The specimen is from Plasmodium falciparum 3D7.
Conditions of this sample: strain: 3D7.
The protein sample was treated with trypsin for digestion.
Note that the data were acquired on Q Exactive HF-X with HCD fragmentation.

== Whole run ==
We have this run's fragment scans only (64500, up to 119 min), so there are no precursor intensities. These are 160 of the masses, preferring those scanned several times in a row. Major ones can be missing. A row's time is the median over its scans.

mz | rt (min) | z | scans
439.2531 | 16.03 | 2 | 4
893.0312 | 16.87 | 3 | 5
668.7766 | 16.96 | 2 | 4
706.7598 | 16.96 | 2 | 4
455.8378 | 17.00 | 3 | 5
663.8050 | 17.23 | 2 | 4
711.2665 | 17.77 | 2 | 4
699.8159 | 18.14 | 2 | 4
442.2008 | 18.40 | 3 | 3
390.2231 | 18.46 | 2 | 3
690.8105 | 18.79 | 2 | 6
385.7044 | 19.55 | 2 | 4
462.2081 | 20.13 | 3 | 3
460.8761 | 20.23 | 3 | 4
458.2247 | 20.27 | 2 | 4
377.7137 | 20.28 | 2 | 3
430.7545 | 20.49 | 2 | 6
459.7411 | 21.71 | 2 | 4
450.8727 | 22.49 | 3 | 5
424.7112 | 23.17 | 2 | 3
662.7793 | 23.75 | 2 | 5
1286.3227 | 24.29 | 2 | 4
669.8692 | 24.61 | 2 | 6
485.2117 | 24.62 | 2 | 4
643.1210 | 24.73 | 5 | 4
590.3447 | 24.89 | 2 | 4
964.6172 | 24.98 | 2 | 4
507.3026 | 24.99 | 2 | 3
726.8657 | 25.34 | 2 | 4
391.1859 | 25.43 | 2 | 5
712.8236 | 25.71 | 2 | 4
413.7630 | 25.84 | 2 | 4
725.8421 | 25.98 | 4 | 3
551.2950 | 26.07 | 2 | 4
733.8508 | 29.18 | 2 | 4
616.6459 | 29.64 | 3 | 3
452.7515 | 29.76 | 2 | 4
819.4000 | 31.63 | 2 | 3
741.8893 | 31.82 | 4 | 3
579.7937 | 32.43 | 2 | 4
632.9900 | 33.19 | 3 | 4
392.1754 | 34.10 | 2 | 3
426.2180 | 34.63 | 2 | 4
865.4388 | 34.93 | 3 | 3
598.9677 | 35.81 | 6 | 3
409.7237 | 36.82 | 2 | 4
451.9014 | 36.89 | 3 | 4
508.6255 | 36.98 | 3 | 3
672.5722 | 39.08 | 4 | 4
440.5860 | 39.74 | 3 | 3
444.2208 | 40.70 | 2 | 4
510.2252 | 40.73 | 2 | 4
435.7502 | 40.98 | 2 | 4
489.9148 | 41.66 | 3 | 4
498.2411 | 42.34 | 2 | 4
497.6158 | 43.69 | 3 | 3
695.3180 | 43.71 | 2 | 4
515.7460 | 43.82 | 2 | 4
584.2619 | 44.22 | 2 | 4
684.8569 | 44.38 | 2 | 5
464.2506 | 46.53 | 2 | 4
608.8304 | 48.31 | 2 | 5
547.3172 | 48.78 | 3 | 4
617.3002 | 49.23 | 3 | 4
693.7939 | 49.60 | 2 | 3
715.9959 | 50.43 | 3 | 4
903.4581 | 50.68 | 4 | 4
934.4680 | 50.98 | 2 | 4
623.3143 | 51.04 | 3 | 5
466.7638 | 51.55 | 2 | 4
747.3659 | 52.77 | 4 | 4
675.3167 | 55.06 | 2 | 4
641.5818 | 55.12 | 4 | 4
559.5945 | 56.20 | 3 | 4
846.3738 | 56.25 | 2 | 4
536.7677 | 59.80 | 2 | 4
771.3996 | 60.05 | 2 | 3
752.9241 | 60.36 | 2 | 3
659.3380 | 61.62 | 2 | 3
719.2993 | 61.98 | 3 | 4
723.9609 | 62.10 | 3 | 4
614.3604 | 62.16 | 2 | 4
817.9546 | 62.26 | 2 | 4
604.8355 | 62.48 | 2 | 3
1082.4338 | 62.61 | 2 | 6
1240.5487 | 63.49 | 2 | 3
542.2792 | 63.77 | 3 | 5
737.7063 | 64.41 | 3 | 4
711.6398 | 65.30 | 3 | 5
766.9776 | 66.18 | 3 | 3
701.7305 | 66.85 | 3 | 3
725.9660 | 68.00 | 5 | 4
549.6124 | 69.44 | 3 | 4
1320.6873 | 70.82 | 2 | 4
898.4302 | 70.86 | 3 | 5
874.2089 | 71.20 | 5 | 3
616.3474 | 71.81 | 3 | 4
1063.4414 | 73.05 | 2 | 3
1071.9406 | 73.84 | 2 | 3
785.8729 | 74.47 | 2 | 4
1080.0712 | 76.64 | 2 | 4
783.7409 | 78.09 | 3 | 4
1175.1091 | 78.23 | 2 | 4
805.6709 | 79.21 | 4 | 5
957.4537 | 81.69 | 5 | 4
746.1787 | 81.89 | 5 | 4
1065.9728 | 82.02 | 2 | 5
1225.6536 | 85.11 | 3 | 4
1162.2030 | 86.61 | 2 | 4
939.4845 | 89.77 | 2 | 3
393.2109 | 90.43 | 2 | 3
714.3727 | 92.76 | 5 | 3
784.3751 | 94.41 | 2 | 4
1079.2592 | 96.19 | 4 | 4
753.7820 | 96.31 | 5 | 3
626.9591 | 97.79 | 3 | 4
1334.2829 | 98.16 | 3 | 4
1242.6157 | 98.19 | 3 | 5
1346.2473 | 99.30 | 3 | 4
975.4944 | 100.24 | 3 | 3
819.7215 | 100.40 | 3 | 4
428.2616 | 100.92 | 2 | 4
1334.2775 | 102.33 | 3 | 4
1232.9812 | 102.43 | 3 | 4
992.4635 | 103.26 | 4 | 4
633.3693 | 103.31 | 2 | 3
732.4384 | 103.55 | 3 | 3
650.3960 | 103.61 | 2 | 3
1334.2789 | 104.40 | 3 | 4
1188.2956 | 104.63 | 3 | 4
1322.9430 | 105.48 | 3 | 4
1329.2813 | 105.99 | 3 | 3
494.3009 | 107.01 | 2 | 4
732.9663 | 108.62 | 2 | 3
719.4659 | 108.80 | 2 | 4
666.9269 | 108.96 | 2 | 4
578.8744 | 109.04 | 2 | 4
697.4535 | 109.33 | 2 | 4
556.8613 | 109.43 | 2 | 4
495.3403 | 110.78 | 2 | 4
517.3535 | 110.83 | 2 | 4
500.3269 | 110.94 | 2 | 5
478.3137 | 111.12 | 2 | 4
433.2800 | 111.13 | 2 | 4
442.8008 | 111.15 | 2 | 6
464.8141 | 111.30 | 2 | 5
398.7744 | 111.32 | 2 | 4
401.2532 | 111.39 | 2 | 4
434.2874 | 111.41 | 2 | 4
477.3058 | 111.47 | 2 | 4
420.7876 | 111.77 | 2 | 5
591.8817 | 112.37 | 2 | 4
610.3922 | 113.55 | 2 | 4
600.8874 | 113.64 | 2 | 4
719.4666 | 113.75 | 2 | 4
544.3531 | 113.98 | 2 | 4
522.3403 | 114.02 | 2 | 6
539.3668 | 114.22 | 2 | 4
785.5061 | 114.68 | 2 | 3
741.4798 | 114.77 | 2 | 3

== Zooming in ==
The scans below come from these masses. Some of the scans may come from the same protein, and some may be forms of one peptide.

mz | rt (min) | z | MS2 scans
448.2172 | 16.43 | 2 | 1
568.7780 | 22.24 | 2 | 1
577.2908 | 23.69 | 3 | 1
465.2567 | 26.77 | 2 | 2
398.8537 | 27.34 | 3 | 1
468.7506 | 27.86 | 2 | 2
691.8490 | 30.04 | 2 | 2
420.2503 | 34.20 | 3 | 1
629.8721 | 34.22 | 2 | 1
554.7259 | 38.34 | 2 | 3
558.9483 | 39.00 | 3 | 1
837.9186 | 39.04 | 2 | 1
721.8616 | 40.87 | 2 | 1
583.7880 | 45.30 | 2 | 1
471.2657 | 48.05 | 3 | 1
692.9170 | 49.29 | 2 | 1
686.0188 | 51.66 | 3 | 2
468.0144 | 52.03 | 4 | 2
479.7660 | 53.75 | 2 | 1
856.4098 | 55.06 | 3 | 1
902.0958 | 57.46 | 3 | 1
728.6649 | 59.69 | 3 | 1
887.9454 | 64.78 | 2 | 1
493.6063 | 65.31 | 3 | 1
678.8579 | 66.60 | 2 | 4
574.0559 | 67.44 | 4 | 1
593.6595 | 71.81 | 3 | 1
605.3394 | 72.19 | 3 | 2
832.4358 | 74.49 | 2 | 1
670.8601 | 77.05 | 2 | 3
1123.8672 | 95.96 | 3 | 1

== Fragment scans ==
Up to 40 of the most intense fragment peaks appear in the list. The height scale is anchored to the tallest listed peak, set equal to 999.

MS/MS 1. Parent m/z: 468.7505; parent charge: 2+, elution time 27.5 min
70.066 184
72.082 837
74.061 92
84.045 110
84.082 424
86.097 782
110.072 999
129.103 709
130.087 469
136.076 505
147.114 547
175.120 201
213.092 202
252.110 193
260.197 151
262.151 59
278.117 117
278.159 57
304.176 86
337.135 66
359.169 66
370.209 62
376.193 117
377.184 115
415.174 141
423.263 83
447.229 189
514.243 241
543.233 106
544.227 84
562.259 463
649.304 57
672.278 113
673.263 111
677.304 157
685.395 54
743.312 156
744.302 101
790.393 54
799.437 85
Peptide call: HNYVYLK
Estimated confidence: 0.99
From: Succinyl-CoA ligase, putative (PF3D7_1437700, Q8IL89)
Fragment annotation:
- immonium H, 110.072
- immonium V, 72.082
- immonium L/I, 86.097
- y1-18, 129.103
- y1, 147.114
- immonium Y, 136.076
- y1-17, 130.087
- immonium K-17, 84.082
- b4, 514.243
- b2, 252.110
- b5, 677.304
- y2, 260.197
- b3, 415.174
- int(NY), 278.117
- int(NYV), 377.184
- y6, 799.437
- y3, 423.263
- y5, 685.395
- b6, 790.393

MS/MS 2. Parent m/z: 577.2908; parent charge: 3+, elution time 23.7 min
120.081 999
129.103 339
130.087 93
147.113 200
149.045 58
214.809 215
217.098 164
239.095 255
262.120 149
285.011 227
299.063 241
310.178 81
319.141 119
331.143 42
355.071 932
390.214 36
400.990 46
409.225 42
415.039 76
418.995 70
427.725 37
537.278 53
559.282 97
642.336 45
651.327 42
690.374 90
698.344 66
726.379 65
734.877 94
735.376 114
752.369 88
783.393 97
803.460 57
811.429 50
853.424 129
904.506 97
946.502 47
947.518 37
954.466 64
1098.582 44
Peptide call: FNGGANAGHTISVNDKK
Estimated confidence: 0.98
From: Adenylosuccinate synthetase (Adss, Q8IDF6)
Fragment annotation:
- immonium F, 120.081
- y1-18, 129.103
- y1, 147.113
- b2, 262.120
- b3, 319.141
- y15^2 isotope, 735.376
- y8, 904.506
- y16-17^2, 783.393
- y15^2, 734.877
- y1-17, 130.087
- y6, 690.374
- y15-17^2, 726.379
- y7, 803.460
- y12^2, 642.336
- y10, 1098.582

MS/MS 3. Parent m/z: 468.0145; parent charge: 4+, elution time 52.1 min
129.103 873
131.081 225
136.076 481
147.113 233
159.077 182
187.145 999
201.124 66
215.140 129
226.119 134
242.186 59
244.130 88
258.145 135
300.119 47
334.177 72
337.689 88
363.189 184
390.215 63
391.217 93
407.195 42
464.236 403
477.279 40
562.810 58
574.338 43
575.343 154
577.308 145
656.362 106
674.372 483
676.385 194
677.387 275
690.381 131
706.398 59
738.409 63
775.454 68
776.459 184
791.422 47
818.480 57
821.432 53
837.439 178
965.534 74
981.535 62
Peptide call: TLDKYGLIKYPLTSEK
Estimated confidence: 0.99
From: 60S ribosomal protein L23 (PF3D7_1323400, Q8IE82)
Fragment annotation:
- a2, 187.145
- y1-18, 129.103
- y6, 674.372
- immonium Y, 136.076
- y4, 464.236
- y1, 147.113
- y3, 363.189
- y7, 837.439
- y2-18, 258.145
- b2, 215.140
- y6-18, 656.362
- int(DK), 244.130
- y6^2, 337.689
- y8, 965.534
- int(YGL), 334.177
- int(IK), 242.186
- y12^2, 706.398
- int(DKY), 407.195

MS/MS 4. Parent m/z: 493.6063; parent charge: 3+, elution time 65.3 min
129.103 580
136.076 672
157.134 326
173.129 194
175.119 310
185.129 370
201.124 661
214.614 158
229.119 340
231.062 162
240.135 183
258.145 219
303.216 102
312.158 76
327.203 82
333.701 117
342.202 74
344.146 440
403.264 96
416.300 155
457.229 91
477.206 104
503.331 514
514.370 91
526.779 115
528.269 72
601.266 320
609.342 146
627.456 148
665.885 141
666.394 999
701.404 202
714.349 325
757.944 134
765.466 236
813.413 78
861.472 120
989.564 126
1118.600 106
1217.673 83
Peptide call: TVTAMD[Dehydrated]IVYSLKR
Estimated confidence: 0.60
Lower-ranked matches: TVT[Dehydrated]AMDIVYSLKR (prob. 0.30); anything else (prob. 0.10)
From: Histone H4 (PF3D7_1105000, Q8IIV2)
Fragment annotation for the first candidate:
- y5, 666.394
- immonium Y, 136.076
- b2, 201.124
- y4, 503.331
- b7, 714.349
- b6, 601.266
- y1, 175.119
- y6, 765.466
- a2, 173.129
- y3, 416.300
- y5^2, 333.701
- y2, 303.216
- b8, 813.413

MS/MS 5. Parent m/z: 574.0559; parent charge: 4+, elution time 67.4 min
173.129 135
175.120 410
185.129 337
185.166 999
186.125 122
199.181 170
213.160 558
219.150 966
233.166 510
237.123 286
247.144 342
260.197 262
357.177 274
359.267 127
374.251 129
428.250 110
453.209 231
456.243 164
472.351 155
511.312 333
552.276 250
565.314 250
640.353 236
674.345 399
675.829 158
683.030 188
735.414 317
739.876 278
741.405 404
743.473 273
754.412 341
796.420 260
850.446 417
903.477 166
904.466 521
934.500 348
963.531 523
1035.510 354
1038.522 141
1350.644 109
Peptide call: VFLENVIKDSIMYTEHAKR
Estimated confidence: 0.99
From: Histone H4 (PF3D7_1105000, Q8IIV2)
Fragment annotation:
- a2, 219.150
- y7, 904.466
- y1, 175.120
- y6, 741.405
- y8, 1035.510
- b2, 247.144
- y4, 511.312
- y12^2, 739.876
- int(LEN), 357.177
- y13^2, 796.420
- y5, 640.353
- y17^3, 683.030
- y11^2, 675.829
- y3, 374.251
- y11, 1350.644

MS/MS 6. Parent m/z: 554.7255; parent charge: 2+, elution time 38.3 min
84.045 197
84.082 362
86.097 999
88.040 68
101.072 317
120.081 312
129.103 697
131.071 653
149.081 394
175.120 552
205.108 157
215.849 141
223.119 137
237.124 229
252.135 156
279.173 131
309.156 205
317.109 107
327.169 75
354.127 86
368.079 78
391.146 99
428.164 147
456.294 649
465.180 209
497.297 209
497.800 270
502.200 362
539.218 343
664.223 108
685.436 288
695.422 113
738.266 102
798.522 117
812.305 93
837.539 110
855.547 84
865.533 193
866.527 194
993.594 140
Peptide call: no peptide assigned

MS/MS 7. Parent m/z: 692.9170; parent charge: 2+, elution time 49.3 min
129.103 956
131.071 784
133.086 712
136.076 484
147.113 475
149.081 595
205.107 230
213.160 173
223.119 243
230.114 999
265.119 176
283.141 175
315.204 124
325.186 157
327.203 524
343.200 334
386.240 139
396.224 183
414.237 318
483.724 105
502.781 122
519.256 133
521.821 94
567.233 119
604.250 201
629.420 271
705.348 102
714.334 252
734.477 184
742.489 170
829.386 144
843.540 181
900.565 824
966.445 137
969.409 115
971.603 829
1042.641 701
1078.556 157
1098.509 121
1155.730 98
Peptide call: SAALAAGTIAAIAKR
Estimated confidence: 0.99
From: a variant or close relative of Hexokinase (HK, Q02155)
Fragment annotation:
- b3, 230.114
- y10, 971.603
- y9, 900.565
- y11, 1042.641
- int(AALA), 327.203
- b4, 343.200
- b5, 414.237
- y6, 629.420
- b5-18, 396.224
- y8, 843.540
- y7, 742.489
- b4-18, 325.186
- a5, 386.240
- a4, 315.204
- y12, 1155.730
- y11^2, 521.821

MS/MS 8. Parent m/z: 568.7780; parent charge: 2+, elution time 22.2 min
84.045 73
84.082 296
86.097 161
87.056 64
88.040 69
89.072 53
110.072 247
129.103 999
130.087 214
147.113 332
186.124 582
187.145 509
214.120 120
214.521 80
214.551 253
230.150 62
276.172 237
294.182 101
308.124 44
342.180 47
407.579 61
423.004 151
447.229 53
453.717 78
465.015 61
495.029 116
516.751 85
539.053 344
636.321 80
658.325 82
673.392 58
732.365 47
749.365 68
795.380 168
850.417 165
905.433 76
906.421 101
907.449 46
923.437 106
Peptide call: NVQHNSYFK
Estimated confidence: 0.99
From: Succinyl-CoA ligase, putative (PF3D7_1437700, Q8IL89)
Fragment annotation:
- y1-18, 129.103
- a2, 186.124
- y1, 147.113
- immonium K-17, 84.082
- immonium H, 110.072
- y2-18, 276.172
- y1-17, 130.087
- y6, 795.380
- b2, 214.120
- y7, 923.437
- y2, 294.182
- y7-17, 906.421
- y5, 658.325
- y7-18, 905.433
- immonium Q-17, 84.045
- a1, 87.056
- b3, 342.180

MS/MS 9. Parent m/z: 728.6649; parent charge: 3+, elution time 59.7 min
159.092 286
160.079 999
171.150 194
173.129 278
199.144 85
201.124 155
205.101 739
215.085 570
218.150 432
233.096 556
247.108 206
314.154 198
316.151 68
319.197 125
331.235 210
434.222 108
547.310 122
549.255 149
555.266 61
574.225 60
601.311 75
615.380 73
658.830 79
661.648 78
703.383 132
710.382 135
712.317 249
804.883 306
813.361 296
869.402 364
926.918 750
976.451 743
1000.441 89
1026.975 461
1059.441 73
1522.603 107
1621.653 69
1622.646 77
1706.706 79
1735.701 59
Peptide call: MTVDEYEDRSFTYSELAK
Estimated confidence: 0.99
From: Uncharacterized protein (PF3D7_1328300, Q8IE43)
Fragment annotation:
- y15^2, 926.918
- y16^2, 976.451
- a2, 205.101
- b2-18, 215.085
- b2, 233.096
- y17^2, 1026.975
- y2, 218.150
- y14^2, 869.402
- y13^2, 804.883
- y3, 331.235
- b3-18, 314.154
- y2-17, 201.124
- y5, 547.310
- y11^2, 658.830
- b14-18, 1706.706
- y10^2, 601.311
- int(TVD), 316.151

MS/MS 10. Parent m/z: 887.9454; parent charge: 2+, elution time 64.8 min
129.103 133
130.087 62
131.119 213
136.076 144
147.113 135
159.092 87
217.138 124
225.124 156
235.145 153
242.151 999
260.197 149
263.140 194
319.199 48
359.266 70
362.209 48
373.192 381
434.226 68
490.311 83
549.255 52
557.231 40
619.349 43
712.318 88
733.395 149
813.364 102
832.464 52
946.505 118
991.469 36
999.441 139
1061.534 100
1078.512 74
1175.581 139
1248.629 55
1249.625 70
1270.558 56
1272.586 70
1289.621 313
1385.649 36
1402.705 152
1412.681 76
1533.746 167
Peptide call: LQMINNDNVNEMVLK
Estimated confidence: 0.99
From: Importin alpha re-exporter, putative (PF3D7_0932800, Q8I2I8)
Fragment annotation:
- b2, 242.151
- b3, 373.192
- y11, 1289.621
- y13, 1533.746
- b2-17, 225.124
- y12, 1402.705
- y2, 260.197
- y6, 733.395
- y10, 1175.581
- y1, 147.113
- y1-18, 129.103
- y8, 946.505
- y9, 1061.534
- y4, 490.311
- y11-17, 1272.586
- y3, 359.266
- y1-17, 130.087
- y7, 832.464
- y5, 619.349

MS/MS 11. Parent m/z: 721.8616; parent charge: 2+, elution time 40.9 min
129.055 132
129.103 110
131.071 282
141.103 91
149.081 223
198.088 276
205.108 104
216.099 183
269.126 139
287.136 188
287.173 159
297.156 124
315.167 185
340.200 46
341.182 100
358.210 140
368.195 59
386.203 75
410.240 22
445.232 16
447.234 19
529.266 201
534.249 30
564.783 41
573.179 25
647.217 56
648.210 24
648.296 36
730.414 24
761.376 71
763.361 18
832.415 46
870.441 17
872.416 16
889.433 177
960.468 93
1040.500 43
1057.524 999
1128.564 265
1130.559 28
Peptide call: GSAVAPAGALNNMNR
Estimated confidence: 0.99
From: Importin alpha re-exporter, putative (PF3D7_0932800, Q8I2I8)
Fragment annotation:
- y10, 1057.524
- b3-18, 198.088
- y11, 1128.564
- y10^2, 529.266
- b4, 315.167
- b3, 216.099
- y8, 889.433
- a4, 287.173
- a5, 358.210
- b4-18, 297.156
- y9, 960.468
- b5, 386.203
- y6, 761.376
- b5-18, 368.195
- y7, 832.415
- y10-17, 1040.500
- y11^2, 564.783
- y5, 648.296
- y4, 534.249
- int(PAGAL), 410.240
- y8-17, 872.416

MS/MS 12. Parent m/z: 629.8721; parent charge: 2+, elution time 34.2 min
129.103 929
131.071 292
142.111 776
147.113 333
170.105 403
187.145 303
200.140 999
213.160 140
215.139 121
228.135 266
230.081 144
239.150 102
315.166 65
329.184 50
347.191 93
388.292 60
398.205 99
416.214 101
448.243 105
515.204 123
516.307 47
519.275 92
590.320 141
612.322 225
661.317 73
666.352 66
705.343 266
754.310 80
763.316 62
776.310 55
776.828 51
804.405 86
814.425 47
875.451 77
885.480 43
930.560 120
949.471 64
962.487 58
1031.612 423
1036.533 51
Peptide call: NITSNELVLKK
Estimated confidence: 0.99
From: Importin alpha re-exporter, putative (PF3D7_0932800, Q8I2I8)
Fragment annotation:
- a2, 200.140
- y1-18, 129.103
- y9, 1031.612
- y1, 147.113
- b2, 228.135
- y8, 930.560
- b4, 416.214
- b4-18, 398.205
- y3, 388.292
- b3, 329.184
- y9^2, 516.307

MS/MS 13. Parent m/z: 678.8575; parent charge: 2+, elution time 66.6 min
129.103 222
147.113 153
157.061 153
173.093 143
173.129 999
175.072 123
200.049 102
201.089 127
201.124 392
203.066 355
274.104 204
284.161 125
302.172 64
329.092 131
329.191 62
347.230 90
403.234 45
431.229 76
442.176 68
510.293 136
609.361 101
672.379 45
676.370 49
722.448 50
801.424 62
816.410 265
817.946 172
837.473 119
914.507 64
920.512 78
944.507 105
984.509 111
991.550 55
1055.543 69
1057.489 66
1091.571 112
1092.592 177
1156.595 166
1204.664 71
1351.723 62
Peptide call: TVTAM[Oxidation]DIVYSLK
Estimated confidence: 0.99
From: Histone H4 (PF3D7_1105000, Q8IIV2)
Fragment annotation:
- a2, 173.129
- b2, 201.124
- y1-18, 129.103
- y10-64, 1092.592
- y10, 1156.595
- y1, 147.113
- int(TA), 173.093
- y4, 510.293
- b3-18, 284.161
- y7, 837.473
- y8, 984.509
- y5, 609.361
- y3, 347.230
- y8-64, 920.512
- y9, 1055.543
- b3, 302.172
- y9-64, 991.550
- y6, 722.448

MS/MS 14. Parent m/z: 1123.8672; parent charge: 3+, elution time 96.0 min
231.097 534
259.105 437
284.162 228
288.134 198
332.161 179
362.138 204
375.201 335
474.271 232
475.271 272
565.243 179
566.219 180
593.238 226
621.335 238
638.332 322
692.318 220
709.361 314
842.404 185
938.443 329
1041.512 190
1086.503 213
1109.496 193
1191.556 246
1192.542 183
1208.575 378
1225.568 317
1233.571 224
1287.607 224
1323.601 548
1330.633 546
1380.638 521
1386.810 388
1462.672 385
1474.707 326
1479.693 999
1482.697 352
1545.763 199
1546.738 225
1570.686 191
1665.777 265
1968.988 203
Peptide call: NSGFGFVSYDNVISAQHAIQFMNGYFVNNK with an M+1 precursor
Estimated confidence: 0.85
Lower-ranked matches: anything else (prob. 0.15)
From: Clustered-asparagine-rich protein (P13824)
Fragment annotation:
- y23^2, 1330.633
- b3, 259.105
- y3, 375.201
- y8-17, 938.443
- y12, 1474.707
- y14-17, 1665.777
- y5, 621.335
- y4, 474.271
- b6-17, 593.238
- y27-18^2, 1546.738
- y10, 1233.571
- y9, 1086.503
- y13, 1545.763
- y18^2, 1041.512

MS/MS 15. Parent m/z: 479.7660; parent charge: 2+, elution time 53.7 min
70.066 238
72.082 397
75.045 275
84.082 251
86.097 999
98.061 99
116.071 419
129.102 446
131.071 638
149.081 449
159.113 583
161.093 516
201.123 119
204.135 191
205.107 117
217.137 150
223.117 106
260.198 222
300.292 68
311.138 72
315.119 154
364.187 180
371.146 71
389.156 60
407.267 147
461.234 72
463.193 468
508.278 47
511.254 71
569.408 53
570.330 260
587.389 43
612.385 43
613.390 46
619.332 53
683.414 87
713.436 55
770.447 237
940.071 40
Peptide call: STSIYFLK
Estimated confidence: 0.99
From: Importin alpha re-exporter, putative (PF3D7_0932800, Q8I2I8)
Fragment annotation:
- immonium L/I, 86.097
- a2, 161.093
- y1-18, 129.102
- y4, 570.330
- immonium K-17, 84.082
- y6, 770.447
- y2, 260.198
- int(SIY), 364.187
- y3, 407.267
- y5, 683.414
- int(SIYF), 511.254

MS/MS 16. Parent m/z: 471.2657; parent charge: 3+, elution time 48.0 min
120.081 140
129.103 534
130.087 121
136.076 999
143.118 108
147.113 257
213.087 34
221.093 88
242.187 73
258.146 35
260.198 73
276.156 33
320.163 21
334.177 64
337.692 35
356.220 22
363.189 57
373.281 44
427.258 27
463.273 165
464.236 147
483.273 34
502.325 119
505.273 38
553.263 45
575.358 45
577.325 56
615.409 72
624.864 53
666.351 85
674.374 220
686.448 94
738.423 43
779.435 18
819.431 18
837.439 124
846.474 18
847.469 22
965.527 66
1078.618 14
Against scan 3, this peptide measures about 457.25 Da lighter. The peaks in common include that scan's y1, y3, y4, y6, y6^2, y7 and y8.
Peptide call: YGLIKYPLTSEK
Estimated confidence: 0.99
From: 60S ribosomal protein L23 (PF3D7_1323400, Q8IE82)
Fragment annotation:
- immonium Y, 136.076
- y1-18, 129.103
- y1, 147.113
- y6, 674.374
- y4, 464.236
- y7, 837.439
- y1-17, 130.087
- b2, 221.093
- int(IK), 242.187
- y8, 965.527
- b3, 334.177
- y3, 363.189
- y5, 577.325
- y11^2, 624.864
- b5, 575.358
- b6, 738.423
- y2-18, 258.146
- y6^2, 337.692
- y8^2, 483.273
- y2, 276.156
- y7-18, 819.431
- y9, 1078.618

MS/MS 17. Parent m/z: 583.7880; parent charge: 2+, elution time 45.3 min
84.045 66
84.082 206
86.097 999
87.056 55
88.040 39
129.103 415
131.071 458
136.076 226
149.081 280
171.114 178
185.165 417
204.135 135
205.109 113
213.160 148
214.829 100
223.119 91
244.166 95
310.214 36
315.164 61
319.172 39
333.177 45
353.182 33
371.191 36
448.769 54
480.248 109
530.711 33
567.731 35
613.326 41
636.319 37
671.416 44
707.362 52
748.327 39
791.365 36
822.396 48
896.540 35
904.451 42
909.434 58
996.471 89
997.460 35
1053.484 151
Peptide call: LGSSDNLFEGK
Estimated confidence: 0.99
From: DNA mismatch repair protein (PF3D7_0505500, Q8I447)
Fragment annotation:
- immonium L/I, 86.097
- y1-18, 129.103
- immonium K-17, 84.082
- b2, 171.114
- y10, 1053.484
- y2, 204.135
- y4, 480.248
- y9, 996.471
- immonium E-18, 84.045
- y3-18, 315.164
- y8, 909.434
- immonium N, 87.056
- y6, 707.362
- y7, 822.396
- y3, 333.177
- immonium D, 88.040

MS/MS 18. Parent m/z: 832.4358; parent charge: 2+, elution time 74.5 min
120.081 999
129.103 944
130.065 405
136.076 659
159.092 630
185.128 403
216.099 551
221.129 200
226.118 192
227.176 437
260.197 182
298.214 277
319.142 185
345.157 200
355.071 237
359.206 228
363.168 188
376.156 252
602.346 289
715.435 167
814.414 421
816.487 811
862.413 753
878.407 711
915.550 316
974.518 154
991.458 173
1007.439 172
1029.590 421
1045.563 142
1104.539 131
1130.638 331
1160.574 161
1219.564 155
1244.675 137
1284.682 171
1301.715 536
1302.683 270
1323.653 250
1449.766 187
Peptide call: NTFGNTNVTLNDLLK
Estimated confidence: 0.99
From: Importin alpha re-exporter, putative (PF3D7_0932800, Q8I2I8)
Fragment annotation:
- immonium F, 120.081
- y1-18, 129.103
- y7, 816.487
- b2, 216.099
- y12, 1301.715
- y9, 1029.590
- y10, 1130.638
- y8, 915.550
- y5, 602.346
- b3-18, 345.157
- b3, 363.168
- int(FGN), 319.142
- y2, 260.197
- y12-17, 1284.682
- y6, 715.435
- y11, 1244.675

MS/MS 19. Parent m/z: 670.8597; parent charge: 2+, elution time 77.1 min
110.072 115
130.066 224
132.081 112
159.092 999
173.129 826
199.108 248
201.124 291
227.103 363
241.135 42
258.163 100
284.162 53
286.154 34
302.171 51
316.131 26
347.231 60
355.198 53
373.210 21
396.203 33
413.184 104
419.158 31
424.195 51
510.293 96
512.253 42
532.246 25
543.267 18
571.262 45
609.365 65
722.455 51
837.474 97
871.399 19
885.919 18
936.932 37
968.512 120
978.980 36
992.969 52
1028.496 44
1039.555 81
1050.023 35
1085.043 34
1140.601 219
Against scan 13, this peptide measures about 16.00 Da lighter. Recurring here: scan 13's b2, b3, y3, y4, y5, y6 and y7. Moved by the same mass: that scan's y8 to 968.512, y9 to 1039.555, y10 to 1140.601.
Peptide call: TVTAMDIVYSLK
Estimated confidence: 0.99
From: Histone H4 (PF3D7_1105000, Q8IIV2)
Fragment annotation:
- a2, 173.129
- b2, 201.124
- y10, 1140.601
- y8, 968.512
- y7, 837.474
- y4, 510.293
- y9, 1039.555
- y5, 609.365
- y3, 347.231
- b3-18, 284.162
- b4-18, 355.198
- b3, 302.171
- y6, 722.455
- int(TAMD), 419.158
- b4, 373.210

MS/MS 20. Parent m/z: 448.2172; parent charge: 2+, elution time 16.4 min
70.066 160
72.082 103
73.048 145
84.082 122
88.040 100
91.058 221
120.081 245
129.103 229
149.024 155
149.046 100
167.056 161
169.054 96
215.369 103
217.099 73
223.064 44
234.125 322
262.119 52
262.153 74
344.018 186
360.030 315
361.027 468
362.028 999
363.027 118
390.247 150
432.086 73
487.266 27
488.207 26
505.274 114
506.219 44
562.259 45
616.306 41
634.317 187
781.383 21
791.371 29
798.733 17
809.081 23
Peptide call: NFEDSRK
Estimated confidence: 0.99
From: Hexokinase (HK, Q02155)
Fragment annotation:
- a2, 234.125
- immonium F, 120.081
- y1-18, 129.103
- y5, 634.317
- y3, 390.247
- immonium K-17, 84.082
- y4, 505.274
- immonium D, 88.040
- b2, 262.119
- y5-18, 616.306
- y4-18, 487.266
- y6, 781.383

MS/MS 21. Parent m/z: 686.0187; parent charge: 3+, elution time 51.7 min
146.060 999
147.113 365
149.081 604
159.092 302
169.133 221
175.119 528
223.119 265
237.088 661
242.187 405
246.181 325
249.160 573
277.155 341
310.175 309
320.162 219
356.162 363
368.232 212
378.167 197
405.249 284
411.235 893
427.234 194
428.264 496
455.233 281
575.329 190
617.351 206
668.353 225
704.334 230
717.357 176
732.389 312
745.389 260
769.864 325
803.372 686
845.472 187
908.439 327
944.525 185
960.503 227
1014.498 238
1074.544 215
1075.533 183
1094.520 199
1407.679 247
Peptide call: IKYIMGEFNDLDNKEVK
Estimated confidence: 0.99
From: Hexokinase (HK, Q02155)
Fragment annotation:
- b2, 242.187
- y1, 147.113
- y2, 246.181
- y13^2, 769.864
- y6, 732.389
- b3, 405.249
- y12, 1407.679
- y12^2, 704.334
- y8, 960.503
- y9, 1074.544
- y7, 845.472

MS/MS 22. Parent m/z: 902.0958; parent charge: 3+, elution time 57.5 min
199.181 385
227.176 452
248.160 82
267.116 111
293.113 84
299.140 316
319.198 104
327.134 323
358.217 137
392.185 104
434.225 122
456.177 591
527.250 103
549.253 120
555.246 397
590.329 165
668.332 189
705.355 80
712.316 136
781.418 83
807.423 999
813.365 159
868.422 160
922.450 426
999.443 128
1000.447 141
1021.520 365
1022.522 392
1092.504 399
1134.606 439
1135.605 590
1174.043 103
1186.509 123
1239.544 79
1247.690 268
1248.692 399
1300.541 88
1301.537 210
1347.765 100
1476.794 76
Peptide call: LIMYPYNENNENKNVYDSTLNR
Estimated confidence: 0.90
From: Importin alpha re-exporter, putative (PF3D7_0932800, Q8I2I8)
Fragment annotation:
- b2, 227.176
- y18^2, 1092.504
- a2, 199.181
- y5, 590.329
- y7, 868.422
- b3, 358.217
- y19^2, 1174.043
- y6, 705.355
- y20^2, 1239.544
Further peaks fit a co-eluting peptide: YYEVILVDPNHNAVR, charge 2, m/z 901.47; its peaks: b2 327.134, b3 456.177, b4 555.246, b5 668.332, b6 781.418, y7 807.423, y8 922.450, y9 1021.520, y10 1134.606, y11 1247.690

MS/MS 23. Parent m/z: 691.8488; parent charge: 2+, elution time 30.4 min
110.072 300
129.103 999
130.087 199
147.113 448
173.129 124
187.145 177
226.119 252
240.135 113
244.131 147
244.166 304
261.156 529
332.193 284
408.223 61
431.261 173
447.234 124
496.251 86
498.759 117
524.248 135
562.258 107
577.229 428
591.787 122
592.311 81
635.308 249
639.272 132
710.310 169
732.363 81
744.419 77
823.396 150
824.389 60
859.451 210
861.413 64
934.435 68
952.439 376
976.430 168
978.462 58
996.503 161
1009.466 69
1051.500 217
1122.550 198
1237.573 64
Peptide call: LSGEHDALEVANK
Estimated confidence: 0.99
From: 60S ribosomal protein L23 (PF3D7_1323400, Q8IE82)
Fragment annotation:
- y1-18, 129.103
- y2, 261.156
- y1, 147.113
- b9, 952.439
- immonium H, 110.072
- y3, 332.193
- y12^2, 635.308
- b10, 1051.500
- y8, 859.451
- y1-17, 130.087
- b11, 1122.550
- y4, 431.261
- b7, 710.310
- y9, 996.503
- b8, 823.396
- y2-17, 244.131
- b5, 524.248
- b6, 639.272
- a2, 173.129
- y11^2, 591.787
- y9^2, 498.759
- b3-18, 240.135
- a5, 496.251
- y7, 744.419
- b9-18, 934.435

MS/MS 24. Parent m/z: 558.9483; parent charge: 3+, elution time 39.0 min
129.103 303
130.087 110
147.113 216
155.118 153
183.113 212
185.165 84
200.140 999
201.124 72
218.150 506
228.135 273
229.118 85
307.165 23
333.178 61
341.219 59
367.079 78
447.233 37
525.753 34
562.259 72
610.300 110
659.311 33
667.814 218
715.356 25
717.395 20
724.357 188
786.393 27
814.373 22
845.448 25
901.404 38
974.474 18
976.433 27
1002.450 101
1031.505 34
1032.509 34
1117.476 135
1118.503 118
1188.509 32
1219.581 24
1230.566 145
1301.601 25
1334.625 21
Peptide call: NLIDTSGEERNIDAK
Estimated confidence: 0.99
From: Clustered-asparagine-rich protein (P13824)
Fragment annotation:
- a2, 200.140
- y2, 218.150
- y1-18, 129.103
- b2, 228.135
- y12^2, 667.814
- y1, 147.113
- y13^2, 724.357
- y11^2, 610.300
- y1-17, 130.087
- int(ID), 229.118
- y2-17, 201.124
- y3, 333.178
- b3, 341.219
- y9 isotope, 1032.509
- y9, 1031.505
- y13-18^2, 715.356
- y7, 845.448
- y12, 1334.625

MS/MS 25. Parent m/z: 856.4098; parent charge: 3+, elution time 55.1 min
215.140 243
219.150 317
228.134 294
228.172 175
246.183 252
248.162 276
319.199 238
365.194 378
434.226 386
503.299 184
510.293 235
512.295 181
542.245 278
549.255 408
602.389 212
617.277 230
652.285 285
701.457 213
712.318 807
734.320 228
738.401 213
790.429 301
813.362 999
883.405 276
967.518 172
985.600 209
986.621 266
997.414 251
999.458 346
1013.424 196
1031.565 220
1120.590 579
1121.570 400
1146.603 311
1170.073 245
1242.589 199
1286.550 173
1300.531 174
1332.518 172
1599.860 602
Peptide call: VQHLDVEKDEMDQNFEVTYVK with an M+1 precursor
Estimated confidence: 0.85
Lower-ranked matches: anything else (prob. 0.15)
From: Importin alpha re-exporter, putative (PF3D7_0932800, Q8I2I8)
Fragment annotation:
- b3, 365.194
- b2, 228.134
- y2, 246.183
- y4, 510.293
- y6, 738.401
- y10, 1242.589
- y2-18, 228.172

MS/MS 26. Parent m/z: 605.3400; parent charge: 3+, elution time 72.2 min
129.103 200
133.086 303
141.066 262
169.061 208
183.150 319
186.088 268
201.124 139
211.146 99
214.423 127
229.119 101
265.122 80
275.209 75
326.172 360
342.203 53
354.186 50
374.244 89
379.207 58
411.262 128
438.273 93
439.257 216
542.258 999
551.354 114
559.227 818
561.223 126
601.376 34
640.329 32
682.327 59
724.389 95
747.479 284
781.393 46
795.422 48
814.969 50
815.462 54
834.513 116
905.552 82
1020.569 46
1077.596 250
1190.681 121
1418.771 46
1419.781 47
Peptide call: ANPIDILGDASPVLYKK
Estimated confidence: 0.99
From: Succinyl-CoA ligase, putative (PF3D7_1437700, Q8IL89)
Fragment annotation:
- int(PID), 326.172
- y6, 747.479
- b2, 186.088
- y10, 1077.596
- int(PIDI), 439.257
- b2-17, 169.061
- y1-18, 129.103
- y11, 1190.681
- y7, 834.513
- y4, 551.354
- y3, 438.273
- y6^2, 374.244
- y8, 905.552
- y2, 275.209
- int(IDI), 342.203
- y15^2, 814.969
- y9, 1020.569
- int(PVLYK), 601.376

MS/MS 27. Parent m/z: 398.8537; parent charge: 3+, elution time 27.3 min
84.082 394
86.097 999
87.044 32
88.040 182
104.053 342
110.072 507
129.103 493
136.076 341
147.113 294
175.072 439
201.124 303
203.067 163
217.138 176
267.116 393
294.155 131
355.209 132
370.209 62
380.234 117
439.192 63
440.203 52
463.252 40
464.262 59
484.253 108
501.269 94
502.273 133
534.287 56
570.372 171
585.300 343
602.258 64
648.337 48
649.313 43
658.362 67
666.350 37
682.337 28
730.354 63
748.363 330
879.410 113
Peptide call: DSIMYTEHAK
Estimated confidence: 0.99
From: Histone H4 (PF3D7_1105000, Q8IIV2)
Fragment annotation:
- immonium L/I, 86.097
- immonium H, 110.072
- y1-18, 129.103
- a2, 175.072
- immonium K-17, 84.082
- y5, 585.300
- immonium M, 104.053
- immonium Y, 136.076
- y6, 748.363
- y2-17, 201.124
- y1, 147.113
- a1, 88.040
- b2, 203.067
- y3, 355.209
- y7, 879.410
- y4, 484.253
- int(TEHA), 439.192
- y6-18, 730.354
- y7^2, 440.203

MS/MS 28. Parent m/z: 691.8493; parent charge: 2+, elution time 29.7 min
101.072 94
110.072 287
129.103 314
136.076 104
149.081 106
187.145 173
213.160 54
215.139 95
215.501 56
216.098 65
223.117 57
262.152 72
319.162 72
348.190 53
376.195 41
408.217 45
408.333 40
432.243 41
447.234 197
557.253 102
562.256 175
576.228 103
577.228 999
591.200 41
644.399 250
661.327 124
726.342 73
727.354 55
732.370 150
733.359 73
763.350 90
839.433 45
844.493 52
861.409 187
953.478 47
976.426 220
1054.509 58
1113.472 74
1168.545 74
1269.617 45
Peptide call: ITNTNINTYSNK
Estimated confidence: 0.99
From: Syntaxin-binding protein, putative (PF3D7_0613700, C6KSX9)
Fragment annotation:
- y1-18, 129.103
- a2, 187.145
- immonium Y, 136.076
- b2, 215.139
- y10, 1168.545
- y6, 726.342
- y9, 1054.509
- y3, 348.190
- y8, 953.478
- y7, 839.433
- y11, 1269.617

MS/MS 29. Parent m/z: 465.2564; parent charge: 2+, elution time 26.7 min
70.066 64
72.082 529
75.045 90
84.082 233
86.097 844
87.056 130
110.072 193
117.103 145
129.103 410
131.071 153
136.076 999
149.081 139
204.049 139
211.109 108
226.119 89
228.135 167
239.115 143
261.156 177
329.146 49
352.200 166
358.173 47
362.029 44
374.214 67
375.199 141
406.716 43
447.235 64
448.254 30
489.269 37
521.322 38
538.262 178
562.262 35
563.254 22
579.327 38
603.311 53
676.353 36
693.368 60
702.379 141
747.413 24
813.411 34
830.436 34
Peptide call: VQVNDLNK
Estimated confidence: 0.90
From: Uncharacterized protein (PF3D7_1328300, Q8IE43)
Fragment annotation:
- immonium L/I, 86.097
- immonium V, 72.082
- y1-18, 129.103
- immonium K-17, 84.082
- b5-18, 538.262
- y2, 261.156
- b2, 228.135
- y6, 702.379
- immonium N, 87.056
- b2-17, 211.109
- y5, 603.311
- int(VND), 329.146
- y7-18^2, 406.716
- y4, 489.269
- y7, 830.436
- y7-17, 813.411

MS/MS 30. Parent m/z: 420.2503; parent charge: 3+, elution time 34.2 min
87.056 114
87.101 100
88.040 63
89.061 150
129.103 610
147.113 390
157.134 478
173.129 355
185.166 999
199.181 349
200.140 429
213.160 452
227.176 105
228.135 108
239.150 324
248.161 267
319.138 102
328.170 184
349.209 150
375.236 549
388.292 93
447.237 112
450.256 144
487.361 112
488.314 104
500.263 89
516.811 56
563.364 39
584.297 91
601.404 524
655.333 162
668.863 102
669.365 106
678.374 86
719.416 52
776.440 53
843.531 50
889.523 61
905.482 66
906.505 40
Same neutral mass as scan 12, at another charge and at about the same time. The peaks in common include scan 12's b2, y1 and y3.
Peptide call: NITSNELVLKK
Estimated confidence: 0.99
From: Importin alpha re-exporter, putative (PF3D7_0932800, Q8I2I8)
Fragment annotation:
- y1-18, 129.103
- a2, 200.140
- y1, 147.113
- a1, 87.056
- y4, 487.361
- b2, 228.135
- y3, 388.292
- y7, 843.531

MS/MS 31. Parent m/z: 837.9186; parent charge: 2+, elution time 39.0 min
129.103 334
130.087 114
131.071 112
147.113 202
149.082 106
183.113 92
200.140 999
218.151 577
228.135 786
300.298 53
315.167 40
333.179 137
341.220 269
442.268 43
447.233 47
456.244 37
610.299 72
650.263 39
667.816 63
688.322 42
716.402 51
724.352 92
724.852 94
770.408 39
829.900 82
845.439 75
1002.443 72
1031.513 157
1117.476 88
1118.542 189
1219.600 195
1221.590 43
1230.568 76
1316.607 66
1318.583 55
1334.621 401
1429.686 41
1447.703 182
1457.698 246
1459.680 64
Same neutral mass as scan 24, at another charge and at about the same time. Shared peaks include that scan's y2, y3, y7, y9, y11^2, y12, y12^2 and y13^2.
Peptide call: NLIDTSGEERNIDAK
Estimated confidence: 0.99
From: Clustered-asparagine-rich protein (P13824)
Fragment annotation:
- a2, 200.140
- b2, 228.135
- y2, 218.151
- y12, 1334.621
- y1-18, 129.103
- b3, 341.220
- b13, 1457.698
- y1, 147.113
- y11, 1219.600
- y10, 1118.542
- y13, 1447.703
- y9, 1031.513
- y3, 333.179
- y1-17, 130.087
- y13^2 isotope, 724.852
- y13^2, 724.352
- y7, 845.439
- y11^2, 610.299
- y12-18, 1316.607
- y12^2, 667.816
- y6, 716.402
- y13-18, 1429.686
- y3-18, 315.167
- b4, 456.244

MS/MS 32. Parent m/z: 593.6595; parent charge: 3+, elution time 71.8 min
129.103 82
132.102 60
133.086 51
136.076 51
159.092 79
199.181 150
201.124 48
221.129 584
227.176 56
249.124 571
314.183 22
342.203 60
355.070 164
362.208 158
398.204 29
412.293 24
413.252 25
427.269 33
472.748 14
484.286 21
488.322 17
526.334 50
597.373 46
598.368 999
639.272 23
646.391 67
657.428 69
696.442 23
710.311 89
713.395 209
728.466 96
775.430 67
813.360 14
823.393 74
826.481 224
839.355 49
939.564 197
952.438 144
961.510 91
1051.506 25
Compared with scan 23, this peptide measures about 396.27 Da heavier. Shared peaks include that scan's b6, b7, b8, b9 and b10. Moved by the same mass: scan 23's y2 to 657.428 (y6 here), y3 to 728.466 (y7 here).
Peptide call: LSGEHDALEVANKIGIL
Estimated confidence: 0.99
From: 60S ribosomal protein L23 (PF3D7_1323400, Q8IE82)
Fragment annotation:
- b9, 952.438
- y7, 728.466
- b7, 710.311
- b8, 823.393
- y6, 657.428
- y1, 132.102
- y10-18^2, 526.334
- b2, 201.124
- b10, 1051.506
- b6, 639.272
Further peaks fit a co-eluting peptide: ILWESASLLR, charge 2, m/z 594.34; its peaks: b2 227.176, b3 413.252, y4 488.322, y6 646.391, y7 775.430, y8 961.510

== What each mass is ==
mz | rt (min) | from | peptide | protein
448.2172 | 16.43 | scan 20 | NFEDSRK | HK
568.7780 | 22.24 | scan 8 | NVQHNSYFK | Succinyl-CoA ligase, putative (Q8IL89)
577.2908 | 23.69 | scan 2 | FNGGANAGHTISVNDKK | Adss
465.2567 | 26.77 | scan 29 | VQVNDLNK | Uncharacterized protein (Q8IE43)
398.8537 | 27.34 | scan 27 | DSIMYTEHAK | Histone H4 (Q8IIV2)
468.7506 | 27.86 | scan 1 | HNYVYLK | Succinyl-CoA ligase, putative (Q8IL89)
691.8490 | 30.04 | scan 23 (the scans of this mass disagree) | LSGEHDALEVANK | 60S ribosomal protein L23 (Q8IE82)
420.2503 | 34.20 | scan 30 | NITSNELVLKK | Importin alpha re-exporter, putative (Q8I2I8)
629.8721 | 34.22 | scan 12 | NITSNELVLKK | Importin alpha re-exporter, putative (Q8I2I8)
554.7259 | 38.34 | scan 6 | unknown | -
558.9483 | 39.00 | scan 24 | NLIDTSGEERNIDAK | Clustered-asparagine-rich protein (P13824)
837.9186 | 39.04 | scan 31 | NLIDTSGEERNIDAK | Clustered-asparagine-rich protein (P13824)
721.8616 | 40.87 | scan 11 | GSAVAPAGALNNMNR | Importin alpha re-exporter, putative (Q8I2I8)
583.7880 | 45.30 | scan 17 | LGSSDNLFEGK | DNA mismatch repair protein (Q8I447)
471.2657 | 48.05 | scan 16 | YGLIKYPLTSEK | 60S ribosomal protein L23 (Q8IE82)
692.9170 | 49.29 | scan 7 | SAALAAGTIAAIAKR | a variant or close relative of HK
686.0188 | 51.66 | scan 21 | IKYIMGEFNDLDNKEVK | HK
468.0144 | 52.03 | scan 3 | TLDKYGLIKYPLTSEK | 60S ribosomal protein L23 (Q8IE82)
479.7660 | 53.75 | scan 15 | STSIYFLK | Importin alpha re-exporter, putative (Q8I2I8)
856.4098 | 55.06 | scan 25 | VQHLDVEKDEMDQNFEVTYVK with an M+1 precursor | Importin alpha re-exporter, putative (Q8I2I8)
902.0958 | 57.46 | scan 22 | LIMYPYNENNENKNVYDSTLNR | Importin alpha re-exporter, putative (Q8I2I8)
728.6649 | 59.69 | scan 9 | MTVDEYEDRSFTYSELAK | Uncharacterized protein (Q8IE43)
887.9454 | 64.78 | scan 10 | LQMINNDNVNEMVLK | Importin alpha re-exporter, putative (Q8I2I8)
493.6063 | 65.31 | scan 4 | TVTAMD[Dehydrated]IVYSLKR (site uncertain) | Histone H4 (Q8IIV2)
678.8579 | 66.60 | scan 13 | TVTAM[Oxidation]DIVYSLK | Histone H4 (Q8IIV2)
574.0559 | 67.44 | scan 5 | VFLENVIKDSIMYTEHAKR | Histone H4 (Q8IIV2)
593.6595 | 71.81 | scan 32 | LSGEHDALEVANKIGIL | 60S ribosomal protein L23 (Q8IE82)
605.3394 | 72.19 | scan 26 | ANPIDILGDASPVLYKK | Succinyl-CoA ligase, putative (Q8IL89)
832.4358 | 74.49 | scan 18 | NTFGNTNVTLNDLLK | Importin alpha re-exporter, putative (Q8I2I8)
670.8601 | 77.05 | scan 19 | TVTAMDIVYSLK | Histone H4 (Q8IIV2)
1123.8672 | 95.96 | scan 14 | NSGFGFVSYDNVISAQHAIQFMNGYFVNNK with an M+1 precursor | Clustered-asparagine-rich protein (P13824)

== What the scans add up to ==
- Scans 1, 8 and 26: 3 peptides of Succinyl-CoA ligase, putative (PF3D7_1437700, Q8IL89). These scans cover residues 26-34, 381-397 and 937-943 of its 973 residues.
- Scans 3, 16, 23 and 32: 4 peptides of 60S ribosomal protein L23 (PF3D7_1323400, Q8IE82). These scans cover residues 104-119 and 174-190 of its 190 residues.
- Scans 4, 5, 13, 19 and 27: 4 peptides of Histone H4 (PF3D7_1105000, Q8IIV2). These scans cover residues 61-79 and 81-93 of its 103 residues.
- Scans 7, 20 and 21: 3 peptides of Hexokinase (HK, Q02155) or of its close relatives.
- Scans 9 and 29: 2 peptides of Uncharacterized protein (PF3D7_1328300, Q8IE43). These scans cover residues 7-14 and 266-283 of its 332 residues.
- Scans 10, 11, 12, 15, 18, 22, 25 and 30: 7 peptides of Importin alpha re-exporter, putative (PF3D7_0932800, Q8I2I8). These scans cover residues 50-71, 501-515, 555-569, 700-707, 1259-1269 and 1272-1307 of its 1342 residues.
- Scans 14, 24 and 31: 2 peptides of Clustered-asparagine-rich protein (P13824). These scans cover residues 88-102 and 397-426 of its 443 residues.